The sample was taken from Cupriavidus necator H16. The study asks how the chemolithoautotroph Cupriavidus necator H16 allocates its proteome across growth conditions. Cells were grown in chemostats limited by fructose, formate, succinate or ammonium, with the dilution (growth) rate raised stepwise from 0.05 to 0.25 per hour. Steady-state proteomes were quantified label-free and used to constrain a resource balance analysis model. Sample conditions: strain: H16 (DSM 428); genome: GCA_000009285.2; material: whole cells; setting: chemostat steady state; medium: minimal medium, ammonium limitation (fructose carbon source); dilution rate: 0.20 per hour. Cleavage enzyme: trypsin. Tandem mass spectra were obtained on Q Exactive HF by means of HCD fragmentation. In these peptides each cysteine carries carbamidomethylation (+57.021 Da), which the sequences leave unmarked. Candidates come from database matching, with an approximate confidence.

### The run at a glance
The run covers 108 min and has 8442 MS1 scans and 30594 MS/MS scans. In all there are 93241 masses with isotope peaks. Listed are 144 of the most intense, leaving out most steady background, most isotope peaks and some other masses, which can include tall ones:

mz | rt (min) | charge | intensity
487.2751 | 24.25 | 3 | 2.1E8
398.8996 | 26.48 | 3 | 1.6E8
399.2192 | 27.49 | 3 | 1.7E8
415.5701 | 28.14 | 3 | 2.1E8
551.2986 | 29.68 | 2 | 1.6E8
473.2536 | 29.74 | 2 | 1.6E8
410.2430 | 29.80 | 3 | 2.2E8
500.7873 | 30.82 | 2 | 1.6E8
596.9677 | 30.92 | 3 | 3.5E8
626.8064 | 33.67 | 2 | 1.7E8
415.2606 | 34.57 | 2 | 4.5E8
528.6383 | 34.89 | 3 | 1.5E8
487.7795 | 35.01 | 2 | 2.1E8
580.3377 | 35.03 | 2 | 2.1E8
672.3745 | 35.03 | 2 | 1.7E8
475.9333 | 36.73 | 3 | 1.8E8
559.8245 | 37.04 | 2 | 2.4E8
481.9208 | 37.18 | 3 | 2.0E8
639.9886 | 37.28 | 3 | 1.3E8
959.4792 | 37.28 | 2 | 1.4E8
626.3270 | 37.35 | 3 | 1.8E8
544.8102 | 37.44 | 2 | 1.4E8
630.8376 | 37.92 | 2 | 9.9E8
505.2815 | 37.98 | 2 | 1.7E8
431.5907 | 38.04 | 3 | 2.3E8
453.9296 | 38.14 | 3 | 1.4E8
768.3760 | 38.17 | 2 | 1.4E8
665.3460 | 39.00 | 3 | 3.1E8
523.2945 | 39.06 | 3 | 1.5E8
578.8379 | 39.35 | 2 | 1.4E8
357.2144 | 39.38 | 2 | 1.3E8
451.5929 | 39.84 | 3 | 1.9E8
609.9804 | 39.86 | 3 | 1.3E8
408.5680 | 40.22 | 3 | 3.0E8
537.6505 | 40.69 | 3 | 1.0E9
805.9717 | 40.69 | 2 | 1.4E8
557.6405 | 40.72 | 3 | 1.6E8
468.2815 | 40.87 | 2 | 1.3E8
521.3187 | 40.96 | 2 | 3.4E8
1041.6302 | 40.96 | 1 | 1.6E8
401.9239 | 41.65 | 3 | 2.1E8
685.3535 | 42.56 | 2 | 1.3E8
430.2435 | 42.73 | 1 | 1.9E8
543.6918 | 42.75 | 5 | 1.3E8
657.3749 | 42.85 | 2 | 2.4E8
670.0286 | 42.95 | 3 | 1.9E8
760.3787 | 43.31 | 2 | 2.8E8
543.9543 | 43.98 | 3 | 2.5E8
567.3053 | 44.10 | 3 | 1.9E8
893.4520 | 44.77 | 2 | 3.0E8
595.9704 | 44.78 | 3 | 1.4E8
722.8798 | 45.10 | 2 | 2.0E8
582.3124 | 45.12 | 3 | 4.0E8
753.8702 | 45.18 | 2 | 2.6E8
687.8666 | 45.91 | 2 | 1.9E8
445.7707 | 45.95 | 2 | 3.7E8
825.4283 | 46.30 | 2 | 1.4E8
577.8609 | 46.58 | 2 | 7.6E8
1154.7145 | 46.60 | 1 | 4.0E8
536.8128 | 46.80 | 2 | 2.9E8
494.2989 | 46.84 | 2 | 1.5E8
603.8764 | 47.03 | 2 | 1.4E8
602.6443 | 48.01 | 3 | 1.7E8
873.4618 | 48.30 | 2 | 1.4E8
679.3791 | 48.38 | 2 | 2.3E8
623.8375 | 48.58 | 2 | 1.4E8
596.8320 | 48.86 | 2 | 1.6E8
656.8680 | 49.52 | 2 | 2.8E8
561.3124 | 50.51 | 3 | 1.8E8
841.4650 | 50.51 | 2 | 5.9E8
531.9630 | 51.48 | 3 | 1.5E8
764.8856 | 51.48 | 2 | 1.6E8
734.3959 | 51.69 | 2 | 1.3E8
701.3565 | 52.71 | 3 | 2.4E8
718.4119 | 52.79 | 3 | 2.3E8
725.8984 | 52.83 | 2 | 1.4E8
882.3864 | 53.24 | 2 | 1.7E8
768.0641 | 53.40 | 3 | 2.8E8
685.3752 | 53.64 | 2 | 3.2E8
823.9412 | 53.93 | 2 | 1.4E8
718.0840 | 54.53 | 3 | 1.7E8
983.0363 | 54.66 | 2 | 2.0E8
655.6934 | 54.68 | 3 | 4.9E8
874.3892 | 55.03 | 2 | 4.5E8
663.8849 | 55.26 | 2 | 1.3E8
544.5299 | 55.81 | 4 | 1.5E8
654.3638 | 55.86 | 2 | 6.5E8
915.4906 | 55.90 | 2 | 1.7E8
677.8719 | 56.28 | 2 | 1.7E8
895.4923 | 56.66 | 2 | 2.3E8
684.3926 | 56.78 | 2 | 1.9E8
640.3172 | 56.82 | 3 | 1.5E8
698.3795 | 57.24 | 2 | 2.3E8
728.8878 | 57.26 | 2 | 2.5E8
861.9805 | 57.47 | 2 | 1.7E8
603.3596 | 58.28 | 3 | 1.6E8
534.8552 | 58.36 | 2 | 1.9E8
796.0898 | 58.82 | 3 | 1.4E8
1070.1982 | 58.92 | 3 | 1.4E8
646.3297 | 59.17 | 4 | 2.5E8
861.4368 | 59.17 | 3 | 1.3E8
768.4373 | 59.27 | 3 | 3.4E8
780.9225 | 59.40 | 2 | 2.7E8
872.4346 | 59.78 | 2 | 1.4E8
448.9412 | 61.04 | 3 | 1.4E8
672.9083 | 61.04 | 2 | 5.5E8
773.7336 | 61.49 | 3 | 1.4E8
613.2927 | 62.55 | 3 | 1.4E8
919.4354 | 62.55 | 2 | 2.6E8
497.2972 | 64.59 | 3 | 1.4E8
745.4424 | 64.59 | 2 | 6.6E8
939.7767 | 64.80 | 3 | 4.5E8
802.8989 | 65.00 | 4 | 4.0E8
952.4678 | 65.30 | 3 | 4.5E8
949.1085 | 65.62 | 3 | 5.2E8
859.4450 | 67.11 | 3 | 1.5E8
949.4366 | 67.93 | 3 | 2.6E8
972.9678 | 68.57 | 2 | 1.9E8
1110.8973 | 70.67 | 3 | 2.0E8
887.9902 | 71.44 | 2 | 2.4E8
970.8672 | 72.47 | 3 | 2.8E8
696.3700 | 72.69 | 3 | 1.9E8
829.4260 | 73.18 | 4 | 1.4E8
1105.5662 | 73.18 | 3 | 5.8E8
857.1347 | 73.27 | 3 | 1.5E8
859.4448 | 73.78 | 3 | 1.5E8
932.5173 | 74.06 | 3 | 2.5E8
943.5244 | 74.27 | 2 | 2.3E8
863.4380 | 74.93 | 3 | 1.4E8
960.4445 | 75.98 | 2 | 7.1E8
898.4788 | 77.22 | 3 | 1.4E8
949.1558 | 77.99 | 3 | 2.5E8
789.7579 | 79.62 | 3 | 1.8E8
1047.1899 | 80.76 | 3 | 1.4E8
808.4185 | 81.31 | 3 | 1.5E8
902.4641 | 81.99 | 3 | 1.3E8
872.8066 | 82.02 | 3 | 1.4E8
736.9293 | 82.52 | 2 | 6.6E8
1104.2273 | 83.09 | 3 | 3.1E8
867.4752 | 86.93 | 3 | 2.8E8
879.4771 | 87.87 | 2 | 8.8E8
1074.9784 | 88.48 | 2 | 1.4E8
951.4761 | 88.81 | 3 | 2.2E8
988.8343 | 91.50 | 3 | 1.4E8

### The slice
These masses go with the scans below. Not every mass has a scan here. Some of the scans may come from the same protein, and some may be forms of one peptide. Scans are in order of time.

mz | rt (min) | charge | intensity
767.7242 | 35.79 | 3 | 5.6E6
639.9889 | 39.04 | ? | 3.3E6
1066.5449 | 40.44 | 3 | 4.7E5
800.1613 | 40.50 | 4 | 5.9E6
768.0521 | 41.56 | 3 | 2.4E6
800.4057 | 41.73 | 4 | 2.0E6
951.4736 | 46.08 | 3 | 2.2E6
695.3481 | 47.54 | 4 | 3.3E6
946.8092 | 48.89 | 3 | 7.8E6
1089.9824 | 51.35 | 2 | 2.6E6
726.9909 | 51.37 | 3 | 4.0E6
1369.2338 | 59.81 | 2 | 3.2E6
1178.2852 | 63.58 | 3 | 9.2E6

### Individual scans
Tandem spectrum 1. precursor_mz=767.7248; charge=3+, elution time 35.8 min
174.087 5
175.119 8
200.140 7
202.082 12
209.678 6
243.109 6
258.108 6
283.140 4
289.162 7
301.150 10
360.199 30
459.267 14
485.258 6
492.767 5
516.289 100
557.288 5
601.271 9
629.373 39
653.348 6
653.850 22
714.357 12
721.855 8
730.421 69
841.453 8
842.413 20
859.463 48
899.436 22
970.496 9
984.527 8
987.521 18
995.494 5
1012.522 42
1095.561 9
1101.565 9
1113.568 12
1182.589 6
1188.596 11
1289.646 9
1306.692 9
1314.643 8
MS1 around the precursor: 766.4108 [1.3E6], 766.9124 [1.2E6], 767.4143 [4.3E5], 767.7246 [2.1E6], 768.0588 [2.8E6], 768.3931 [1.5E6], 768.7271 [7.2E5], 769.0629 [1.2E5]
Sequence: NSVYHLQGITSNQETIGVANR
Probability correct: 99%
Protein: SCP domain-containing protein (PHG342, Q7WX00)
Matched peaks:
mz,ion
516.289,y(5)
730.421,y(7)
859.463,y(8)
1012.522,b(9)
629.373,y(6)
360.199,y(3)
899.436,b(8)
842.413,b(7)
987.521,y(9)
459.267,y(4)
1113.568,b(10)
714.357,b(6)
202.082,b(2)
1188.596,y(11)
301.150,b(3)
1095.561,b(10)-H2O
601.271,b(5)
1101.565,y(10)
970.496,y(9)-NH3
1289.646,y(12)
175.119,y(1)
984.527,a(9)
721.855,b(13) 2+
841.453,y(8)-H2O
1314.643,b(12)
289.162,y(2)
1182.589,b(11)-H2O
485.258,y(9)-H2O 2+
243.109,internal-NQ
258.108,internal-QE
995.494,b(9)-NH3
557.288,b(10) 2+
174.087,a(2)
283.140,b(3)-H2O

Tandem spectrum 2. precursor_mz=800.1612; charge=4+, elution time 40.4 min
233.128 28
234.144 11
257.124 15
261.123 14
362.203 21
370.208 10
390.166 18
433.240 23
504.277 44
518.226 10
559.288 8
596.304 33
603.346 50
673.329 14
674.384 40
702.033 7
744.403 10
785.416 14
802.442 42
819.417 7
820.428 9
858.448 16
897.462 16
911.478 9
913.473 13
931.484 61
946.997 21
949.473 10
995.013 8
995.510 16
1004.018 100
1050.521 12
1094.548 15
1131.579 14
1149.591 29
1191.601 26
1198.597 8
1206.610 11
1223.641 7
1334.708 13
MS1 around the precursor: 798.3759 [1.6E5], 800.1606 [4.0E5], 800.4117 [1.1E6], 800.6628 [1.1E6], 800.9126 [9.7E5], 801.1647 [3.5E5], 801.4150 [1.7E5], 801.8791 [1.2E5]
Sequence: ANALLAHEETVGKPGFTGVNPYEQAVAAGASK
Probability correct: 99%
Protein: SCP domain-containing protein (PHG342, Q7WX00)
Matched peaks:
mz,ion
1004.018,b(20) 2+
931.484,y(10)
603.346,y(7)
504.277,y(6)
802.442,y(9)
674.384,y(8)
596.304,y(12) 2+
1149.591,b(11)
233.128,internal-PY-CO
1191.601,y(12)
433.240,y(5)
946.997,b(19) 2+
362.203,y(4)
390.166,internal-PYE
995.510,b(20)-NH3 2+
897.462,b(18) 2+
1094.548,y(11)
257.124,b(3)
1131.579,b(11)-H2O
261.123,internal-PY
785.416,y(9)-NH3
1334.708,b(13)
913.473,y(10)-H2O
1050.521,b(10)
234.144,y(2)
1206.610,b(12)
949.473,b(9)
370.208,b(4)
518.226,internal-PYEQ
820.428,b(8)
1198.597,b(23) 2+
995.013,b(20)-H2O 2+
559.288,internal-PGFTGV
702.033,b(21) 3+

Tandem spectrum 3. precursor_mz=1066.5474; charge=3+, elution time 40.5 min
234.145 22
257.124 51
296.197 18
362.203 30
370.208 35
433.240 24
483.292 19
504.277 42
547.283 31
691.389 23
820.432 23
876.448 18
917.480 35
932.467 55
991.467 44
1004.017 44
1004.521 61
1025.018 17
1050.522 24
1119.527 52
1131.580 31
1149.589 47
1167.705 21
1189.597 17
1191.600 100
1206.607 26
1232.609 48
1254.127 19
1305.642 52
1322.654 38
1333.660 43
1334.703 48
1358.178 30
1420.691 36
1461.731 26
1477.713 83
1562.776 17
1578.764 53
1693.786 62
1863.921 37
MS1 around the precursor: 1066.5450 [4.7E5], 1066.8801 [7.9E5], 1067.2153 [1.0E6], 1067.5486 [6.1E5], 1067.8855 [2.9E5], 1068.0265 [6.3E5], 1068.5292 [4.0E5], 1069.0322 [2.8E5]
The same neutral mass as scan 2, at another charge and at about the same time. The peaks in common include scan 2's b(12), b(13), b(20) 2+, y(2), y(4), y(5), y(6) and y(12).
Sequence: ANALLAHEETVGKPGFTGVNPYEQAVAAGASK
Probability correct: 99%
Protein: SCP domain-containing protein (PHG342, Q7WX00)
Matched peaks:
mz,ion
1191.600,y(12)
1004.521,b(20) 2+ iso1
932.467,y(19) 2+
1305.642,y(13)
257.124,b(3)
1334.703,b(13)
1149.589,b(11)
1004.017,b(20) 2+
504.277,y(6)
1322.654,y(26) 2+
1863.921,y(19)
370.208,b(4)
1131.580,b(11)-H2O
1358.178,y(27) 2+
362.203,y(4)
1206.607,b(12)
1461.731,y(15)
1050.522,b(10)
433.240,y(5)
820.432,b(8)
691.389,b(7)
234.145,y(2)
1254.127,y(25) 2+
483.292,b(5)
1562.776,y(16)
1025.018,y(21) 2+
1189.597,y(24) 2+

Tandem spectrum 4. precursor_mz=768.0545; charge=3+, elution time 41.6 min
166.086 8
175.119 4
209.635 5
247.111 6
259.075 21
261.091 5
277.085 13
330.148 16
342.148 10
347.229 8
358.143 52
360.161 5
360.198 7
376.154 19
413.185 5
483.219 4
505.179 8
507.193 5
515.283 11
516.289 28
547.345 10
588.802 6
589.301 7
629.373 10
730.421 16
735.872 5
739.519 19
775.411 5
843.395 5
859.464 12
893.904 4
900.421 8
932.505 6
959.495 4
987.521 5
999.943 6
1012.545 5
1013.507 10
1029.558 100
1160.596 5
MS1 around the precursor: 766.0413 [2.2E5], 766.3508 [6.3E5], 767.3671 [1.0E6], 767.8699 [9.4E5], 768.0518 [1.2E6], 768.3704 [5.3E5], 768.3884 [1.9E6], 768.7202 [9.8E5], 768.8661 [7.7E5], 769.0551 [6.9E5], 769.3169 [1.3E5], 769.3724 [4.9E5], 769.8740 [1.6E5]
Against scan 1, this peptide measures about 0.99 Da heavier. Shared peaks include scan 1's y(1), y(3), y(5), y(6), y(7), y(8) and y(9). Moved by the same mass: that scan's b(7) to 843.395, b(8) to 900.421, b(9) to 1013.507.
Sequence: N[+0.9840]SVYHLQGITSNQETIGVANR
Probability correct: 85%
Not ruled out: NSVYHLQ[+0.9840]GITSNQETIGVANR (5%)
The peaks do not settle the modification site.
Protein: SCP domain-containing protein (PHG342, Q7WX00)
Matched peaks, taking the likeliest candidate:
mz,ion
516.289,y(5)
730.421,y(7)
859.464,y(8)
1013.507,b(9)
629.373,y(6)
900.421,b(8)
360.198,y(3)
843.395,b(7)
987.521,y(9)
175.119,y(1)

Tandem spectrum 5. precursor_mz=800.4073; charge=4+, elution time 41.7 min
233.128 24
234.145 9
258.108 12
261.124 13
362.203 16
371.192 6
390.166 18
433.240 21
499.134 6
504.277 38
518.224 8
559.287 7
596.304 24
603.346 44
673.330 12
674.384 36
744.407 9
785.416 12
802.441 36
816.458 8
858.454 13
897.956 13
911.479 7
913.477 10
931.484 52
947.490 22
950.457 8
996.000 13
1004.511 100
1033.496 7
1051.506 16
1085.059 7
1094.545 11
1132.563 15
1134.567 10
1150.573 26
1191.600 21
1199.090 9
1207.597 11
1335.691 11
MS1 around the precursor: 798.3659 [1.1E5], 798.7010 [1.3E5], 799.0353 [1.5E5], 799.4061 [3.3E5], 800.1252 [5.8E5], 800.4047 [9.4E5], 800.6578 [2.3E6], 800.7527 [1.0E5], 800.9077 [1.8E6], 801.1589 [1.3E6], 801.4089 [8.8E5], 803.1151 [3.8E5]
Relative to scan 3, this peptide measures about 0.98 Da heavier. Shared peaks include that scan's y(2), y(4), y(5), y(6) and y(12). Moved by the same mass: that scan's b(3) to 258.108, b(4) to 371.192, b(10) to 1051.506, b(11) to 1150.573, b(12) to 1207.597.
Sequence: AN[+0.9840]ALLAHEETVGKPGFTGVNPYEQAVAAGASK
Probability correct: 95%
Protein: SCP domain-containing protein (PHG342, Q7WX00)
Matched peaks:
mz,ion
1004.511,b(20) 2+
931.484,y(10)
603.346,y(7)
504.277,y(6)
674.384,y(8)
802.441,y(9)
1150.573,b(11)
233.128,internal-PY-CO
596.304,y(12) 2+
947.490,b(19) 2+
1191.600,y(12)
433.240,y(5)
390.166,internal-PYE
362.203,y(4)
1051.506,b(10)
1132.563,b(11)-H2O
261.124,internal-PY
897.956,b(18) 2+
996.000,b(20)-NH3 2+
258.108,b(3)
785.416,y(9)-NH3
1207.597,b(12)
1094.545,y(11)
1335.691,b(13)
913.477,y(10)-H2O
1134.567,b(22) 2+
234.145,y(2)
1199.090,b(23) 2+
950.457,b(9)
518.224,internal-PYEQ
1033.496,b(10)-H2O
559.287,internal-PGFTGV
371.192,b(4)

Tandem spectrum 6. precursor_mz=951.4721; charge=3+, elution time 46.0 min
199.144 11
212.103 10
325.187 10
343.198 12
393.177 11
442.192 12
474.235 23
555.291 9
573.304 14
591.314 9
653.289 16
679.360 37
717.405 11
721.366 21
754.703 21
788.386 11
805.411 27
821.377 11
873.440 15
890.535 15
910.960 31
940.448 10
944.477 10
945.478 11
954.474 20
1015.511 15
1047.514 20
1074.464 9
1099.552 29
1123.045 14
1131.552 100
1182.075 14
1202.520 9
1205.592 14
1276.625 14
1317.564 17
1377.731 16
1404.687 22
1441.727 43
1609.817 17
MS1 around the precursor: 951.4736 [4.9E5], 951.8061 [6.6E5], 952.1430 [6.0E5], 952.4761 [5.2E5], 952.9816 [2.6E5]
Sequence: VVGSFTPAGESPNPAPDLTAAGHPIM[+15.9949]FR
Probability correct: 90%
Protein: SCP domain-containing protein (PHG342, Q7WX00)
Matched peaks:
mz,ion
1131.552,y(22) 2+
1441.727,y(13)
679.360,y(5)
910.960,y(17) 2+
1099.552,y(22)-CH4SO 2+
805.411,y(15) 2+
721.366,y(13) 2+
1047.514,y(20) 2+
954.474,y(18) 2+
1609.817,y(15)
1377.731,y(13)-CH4SO
1015.511,y(9)
873.440,y(7)
1182.075,y(23) 2+
1123.045,y(22)-NH3 2+
573.304,b(6)-H2O
343.198,b(4)
442.192,internal-PAGES
199.144,b(2)
945.478,y(8) iso1
393.177,internal-GSFT
944.477,y(8)
212.103,internal-PN
325.187,b(4)-H2O
591.314,b(6)

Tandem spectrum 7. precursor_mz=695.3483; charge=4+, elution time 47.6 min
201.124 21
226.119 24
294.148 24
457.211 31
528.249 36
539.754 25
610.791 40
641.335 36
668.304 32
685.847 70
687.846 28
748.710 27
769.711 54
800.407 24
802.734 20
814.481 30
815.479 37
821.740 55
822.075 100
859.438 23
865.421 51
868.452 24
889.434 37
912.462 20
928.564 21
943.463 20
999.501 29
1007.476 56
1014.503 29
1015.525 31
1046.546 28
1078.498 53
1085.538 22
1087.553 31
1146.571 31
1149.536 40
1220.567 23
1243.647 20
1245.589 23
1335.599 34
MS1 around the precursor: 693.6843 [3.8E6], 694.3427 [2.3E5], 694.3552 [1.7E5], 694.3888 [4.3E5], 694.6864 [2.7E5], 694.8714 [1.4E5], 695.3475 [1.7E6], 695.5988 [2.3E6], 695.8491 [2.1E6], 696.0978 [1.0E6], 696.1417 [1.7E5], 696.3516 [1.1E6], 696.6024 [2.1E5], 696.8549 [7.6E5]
Sequence: LAMGVGALRQDAFLDAAADNHLAYM[+15.9949]K
Probability correct: 99%
Protein: SCP domain-containing protein (PHG342, Q7WX00)
Matched peaks:
mz,ion
822.075,y(23) 3+ iso1
821.740,y(23) 3+
769.711,y(21) 3+
1078.498,y(9)
865.421,y(24) 3+
610.791,y(11) 2+
1149.536,y(10)
528.249,y(4)
641.335,y(5)
1335.599,y(12)
668.304,y(12) 2+
457.211,y(3)
1014.503,y(9)-CH4SO
539.754,y(9) 2+
294.148,y(2)
1220.567,y(11)
1085.538,y(10)-CH4SO
943.463,y(8)-CH4SO
802.734,y(22) 3+

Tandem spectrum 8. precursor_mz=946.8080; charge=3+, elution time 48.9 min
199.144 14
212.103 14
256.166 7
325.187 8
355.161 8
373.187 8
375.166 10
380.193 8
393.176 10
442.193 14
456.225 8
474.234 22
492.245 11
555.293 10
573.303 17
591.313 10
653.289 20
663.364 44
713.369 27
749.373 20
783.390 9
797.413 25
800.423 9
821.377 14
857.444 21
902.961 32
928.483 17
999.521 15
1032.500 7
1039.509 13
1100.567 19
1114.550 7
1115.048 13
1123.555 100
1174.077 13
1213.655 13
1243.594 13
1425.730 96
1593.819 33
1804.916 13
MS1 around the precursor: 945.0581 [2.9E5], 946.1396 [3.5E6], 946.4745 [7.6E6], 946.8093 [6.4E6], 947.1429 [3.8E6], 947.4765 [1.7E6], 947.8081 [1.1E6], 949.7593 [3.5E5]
Sequence: VVGSFTPAGESPNPAPDLTAAGHPIMFR isolated at M+2
Probability correct: 99%
Protein: SCP domain-containing protein (PHG342, Q7WX00)
Matched peaks:
mz,ion
1123.555,y(22) 2+
1425.730,y(13)
663.364,y(5)
1593.819,y(15)
902.961,y(17) 2+
713.369,y(13) 2+
797.413,y(15) 2+
857.444,y(7)
1100.567,y(10)
573.303,b(6)-H2O
928.483,y(8)
999.521,y(9)
442.193,internal-PAGES
199.144,b(2)
212.103,internal-PN
1213.655,y(11)
1174.077,y(23) 2+
1243.594,b(13)
1804.916,y(17)
1115.048,y(22)-NH3 2+
1039.509,y(20) 2+
591.313,b(6)
393.176,internal-GSFT
783.390,y(6)-NH3
800.423,y(6)
380.193,internal-PNPA
325.187,b(4)-H2O
355.161,internal-PAGE
256.166,b(3)
1114.550,y(22)-H2O 2+
1032.500,b(11)

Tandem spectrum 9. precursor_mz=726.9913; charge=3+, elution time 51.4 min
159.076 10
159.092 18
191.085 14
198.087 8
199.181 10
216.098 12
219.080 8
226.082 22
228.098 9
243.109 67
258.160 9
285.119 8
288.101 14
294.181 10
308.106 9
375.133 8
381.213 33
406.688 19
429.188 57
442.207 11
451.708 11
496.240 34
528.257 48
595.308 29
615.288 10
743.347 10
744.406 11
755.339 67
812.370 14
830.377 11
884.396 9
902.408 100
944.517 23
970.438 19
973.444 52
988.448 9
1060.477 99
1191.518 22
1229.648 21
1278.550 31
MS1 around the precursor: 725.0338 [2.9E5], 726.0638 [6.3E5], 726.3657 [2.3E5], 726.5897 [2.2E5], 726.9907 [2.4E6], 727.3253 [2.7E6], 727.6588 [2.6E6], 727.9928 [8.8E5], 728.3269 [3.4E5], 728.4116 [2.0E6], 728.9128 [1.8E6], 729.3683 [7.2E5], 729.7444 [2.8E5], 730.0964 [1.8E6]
Sequence: NQWVSQSASMSAFCVDSFK
Probability correct: 99%
Protein: SCP domain-containing protein (PHG342, Q7WX00)
Matched peaks:
mz,ion
902.408,y(7)
1060.477,y(9)
755.339,y(6)
243.109,b(2)
429.188,b(3)
973.444,y(8)
528.257,b(4)
496.240,y(4)
381.213,y(3)
1278.550,y(11)
595.308,y(5)
226.082,b(2)-NH3
1191.518,y(10)
970.438,b(9)-H2O
159.092,imm W
812.370,b(7)-H2O
191.085,internal-SM-CO
216.098,internal-SQ
830.377,b(7)
451.708,y(7) 2+
743.347,b(6)
615.288,b(5)
294.181,y(2)
159.076,internal-SA
988.448,b(9)
308.106,internal-FC
884.396,b(8)-NH3
375.133,internal-CVD
198.087,internal-SQ-H2O
219.080,internal-SM

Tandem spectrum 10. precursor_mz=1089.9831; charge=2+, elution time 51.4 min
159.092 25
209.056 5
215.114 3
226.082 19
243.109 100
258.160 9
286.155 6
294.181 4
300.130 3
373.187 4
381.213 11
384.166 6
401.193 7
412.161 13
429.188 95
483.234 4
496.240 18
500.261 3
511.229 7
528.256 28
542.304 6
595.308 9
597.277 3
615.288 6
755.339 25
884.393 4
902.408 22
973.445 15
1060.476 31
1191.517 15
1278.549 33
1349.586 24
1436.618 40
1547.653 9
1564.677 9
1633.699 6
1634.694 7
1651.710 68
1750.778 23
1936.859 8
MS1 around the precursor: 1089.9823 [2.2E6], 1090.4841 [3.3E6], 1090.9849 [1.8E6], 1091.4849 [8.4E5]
The same neutral mass as scan 9, in a different charge state and at about the same time. Shared peaks include that scan's y(4), y(5), y(6), y(7), y(8), y(9), y(10) and y(11).
Sequence: NQWVSQSASMSAFCVDSFK
Probability correct: 99%
Protein: SCP domain-containing protein (PHG342, Q7WX00)
Matched peaks:
mz,ion
243.109,b(2)
429.188,b(3)
1651.710,y(15)
1436.618,y(13)
1278.549,y(11)
1060.476,y(9)
528.256,b(4)
755.339,y(6)
159.092,imm W
1349.586,y(12)
1750.778,y(16)
902.408,y(7)
226.082,b(2)-NH3
496.240,y(4)
973.445,y(8)
1191.517,y(10)
412.161,b(3)-NH3
381.213,y(3)
1564.677,y(14)
258.160,internal-WV-CO
1547.653,y(14)-NH3
595.308,y(5)
1936.859,y(17)
1634.694,y(15)-NH3
511.229,b(4)-NH3
401.193,a(3)
286.155,internal-WV
1633.699,y(15)-H2O
615.288,b(5)
373.187,internal-WVS
294.181,y(2)
884.393,b(8)-NH3
597.277,b(5)-H2O
500.261,a(4)
215.114,a(2)

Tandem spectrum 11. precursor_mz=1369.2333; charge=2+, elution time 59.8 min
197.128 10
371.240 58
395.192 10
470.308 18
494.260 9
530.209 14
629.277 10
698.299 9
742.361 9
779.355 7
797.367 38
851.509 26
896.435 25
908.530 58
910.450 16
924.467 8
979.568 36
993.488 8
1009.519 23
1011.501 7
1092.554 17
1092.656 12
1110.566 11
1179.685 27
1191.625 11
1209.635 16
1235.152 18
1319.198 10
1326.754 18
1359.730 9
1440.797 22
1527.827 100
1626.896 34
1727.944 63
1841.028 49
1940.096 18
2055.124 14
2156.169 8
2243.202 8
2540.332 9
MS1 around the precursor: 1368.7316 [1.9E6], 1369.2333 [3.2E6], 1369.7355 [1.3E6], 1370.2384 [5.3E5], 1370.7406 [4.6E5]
Sequence: VPAPESTDVLTVSNFSLAGPGGAVVPVR isolated at M+1
Probability correct: 99%
Protein: SCP domain-containing protein (PHG342, Q7WX00)
Matched peaks:
mz,ion
1527.827,y(16)
1727.944,y(18)
371.240,y(3)
908.530,y(10)
1841.028,y(19)
797.367,b(8)
979.568,y(11)
1626.896,y(17)
1179.685,y(13)
851.509,y(9)
896.435,b(9)
1009.519,b(10)
1440.797,y(15)
470.308,y(4)
1326.754,y(14)
1940.096,y(20)
1235.152,y(25) 2+
1092.554,b(11)-H2O
1209.635,b(12)
530.209,internal-PESTD
2055.124,y(21)
1092.656,y(12)
1191.625,b(12)-H2O
1110.566,b(11)
629.277,internal-PESTDV
395.192,internal-PAPE
197.128,b(2)
1319.198,y(27) 2+
494.260,b(5)
1359.730,p-H2O 2+
2540.332,y(26)
2243.202,y(23)
2156.169,y(22)
779.355,b(8)-H2O

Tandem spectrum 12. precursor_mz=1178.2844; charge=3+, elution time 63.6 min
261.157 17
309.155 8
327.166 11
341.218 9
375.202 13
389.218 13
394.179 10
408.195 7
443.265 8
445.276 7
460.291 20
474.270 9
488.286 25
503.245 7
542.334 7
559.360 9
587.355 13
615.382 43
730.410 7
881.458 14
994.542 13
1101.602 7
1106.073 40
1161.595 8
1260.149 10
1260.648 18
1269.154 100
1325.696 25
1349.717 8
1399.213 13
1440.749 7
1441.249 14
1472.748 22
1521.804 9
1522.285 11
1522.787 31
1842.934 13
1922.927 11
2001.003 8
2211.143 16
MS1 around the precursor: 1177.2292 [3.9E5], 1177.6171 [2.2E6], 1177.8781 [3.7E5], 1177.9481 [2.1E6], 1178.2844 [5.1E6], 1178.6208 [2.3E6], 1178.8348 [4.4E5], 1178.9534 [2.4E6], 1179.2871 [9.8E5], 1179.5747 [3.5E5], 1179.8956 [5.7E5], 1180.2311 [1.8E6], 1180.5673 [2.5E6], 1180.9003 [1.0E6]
Sequence: LFAGVVFM[+15.9949]LPTQPLSAGTYTATFSGARN[+0.9840]GIAINK isolated at M+2
Probability correct: 90%
Protein: SCP domain-containing protein (PHG342, Q7WX00)
Matched peaks:
mz,ion
1269.154,y(25) 2+
615.382,y(6)
1106.073,y(22) 2+
1522.787,y(29) 2+ iso1
488.286,b(5)
1325.696,y(26) 2+
1472.748,y(28) 2+
460.291,a(5)
1260.648,y(25)-NH3 2+
261.157,b(2)
2211.143,y(22)
881.458,b(8)
1441.249,y(28)-CH4SO 2+ iso1
994.542,b(9)
1842.934,y(18)
389.218,b(4)
587.355,b(6)
1399.213,y(27) 2+
375.202,internal-FAGV
1522.285,y(29) 2+
327.166,internal-PTQ
1260.149,y(25)-H2O 2+
394.179,internal-VFM[+15.9949]
559.360,a(6)
1521.804,y(15)
2001.003,y(20)
1349.717,y(13)
309.155,internal-PTQ-H2O
1161.595,y(23)-NH3 2+
1101.602,y(11)
445.276,y(4)
730.410,y(7)
1440.749,y(28)-CH4SO 2+
408.195,internal-FM[+15.9949]L

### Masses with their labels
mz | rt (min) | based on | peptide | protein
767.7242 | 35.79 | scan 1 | NSVYHLQGITSNQETIGVANR | PHG342
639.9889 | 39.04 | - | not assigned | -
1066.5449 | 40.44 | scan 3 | ANALLAHEETVGKPGFTGVNPYEQAVAAGASK | PHG342
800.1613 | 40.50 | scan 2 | ANALLAHEETVGKPGFTGVNPYEQAVAAGASK | PHG342
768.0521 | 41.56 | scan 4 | N[+0.9840]SVYHLQGITSNQETIGVANR (site uncertain) | PHG342
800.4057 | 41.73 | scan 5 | AN[+0.9840]ALLAHEETVGKPGFTGVNPYEQAVAAGASK | PHG342
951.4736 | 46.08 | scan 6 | VVGSFTPAGESPNPAPDLTAAGHPIM[+15.9949]FR | PHG342
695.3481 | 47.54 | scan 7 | LAMGVGALRQDAFLDAAADNHLAYM[+15.9949]K | PHG342
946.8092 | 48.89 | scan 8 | VVGSFTPAGESPNPAPDLTAAGHPIMFR isolated at M+2 | PHG342
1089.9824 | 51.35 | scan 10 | NQWVSQSASMSAFCVDSFK | PHG342
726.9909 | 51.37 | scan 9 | NQWVSQSASMSAFCVDSFK | PHG342
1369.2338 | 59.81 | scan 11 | VPAPESTDVLTVSNFSLAGPGGAVVPVR isolated at M+1 | PHG342
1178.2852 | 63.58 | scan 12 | LFAGVVFM[+15.9949]LPTQPLSAGTYTATFSGARN[+0.9840]GIAINK isolated at M+2 | PHG342

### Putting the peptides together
- Scans 1, 2, 3, 4, 5, 6, 7, 8, 9, 10, 11 and 12: 7 peptides of SCP domain-containing protein (PHG342, Q7WX00). These scans cover residues 104-201, 245-300 and 321-354 of its 361 residues.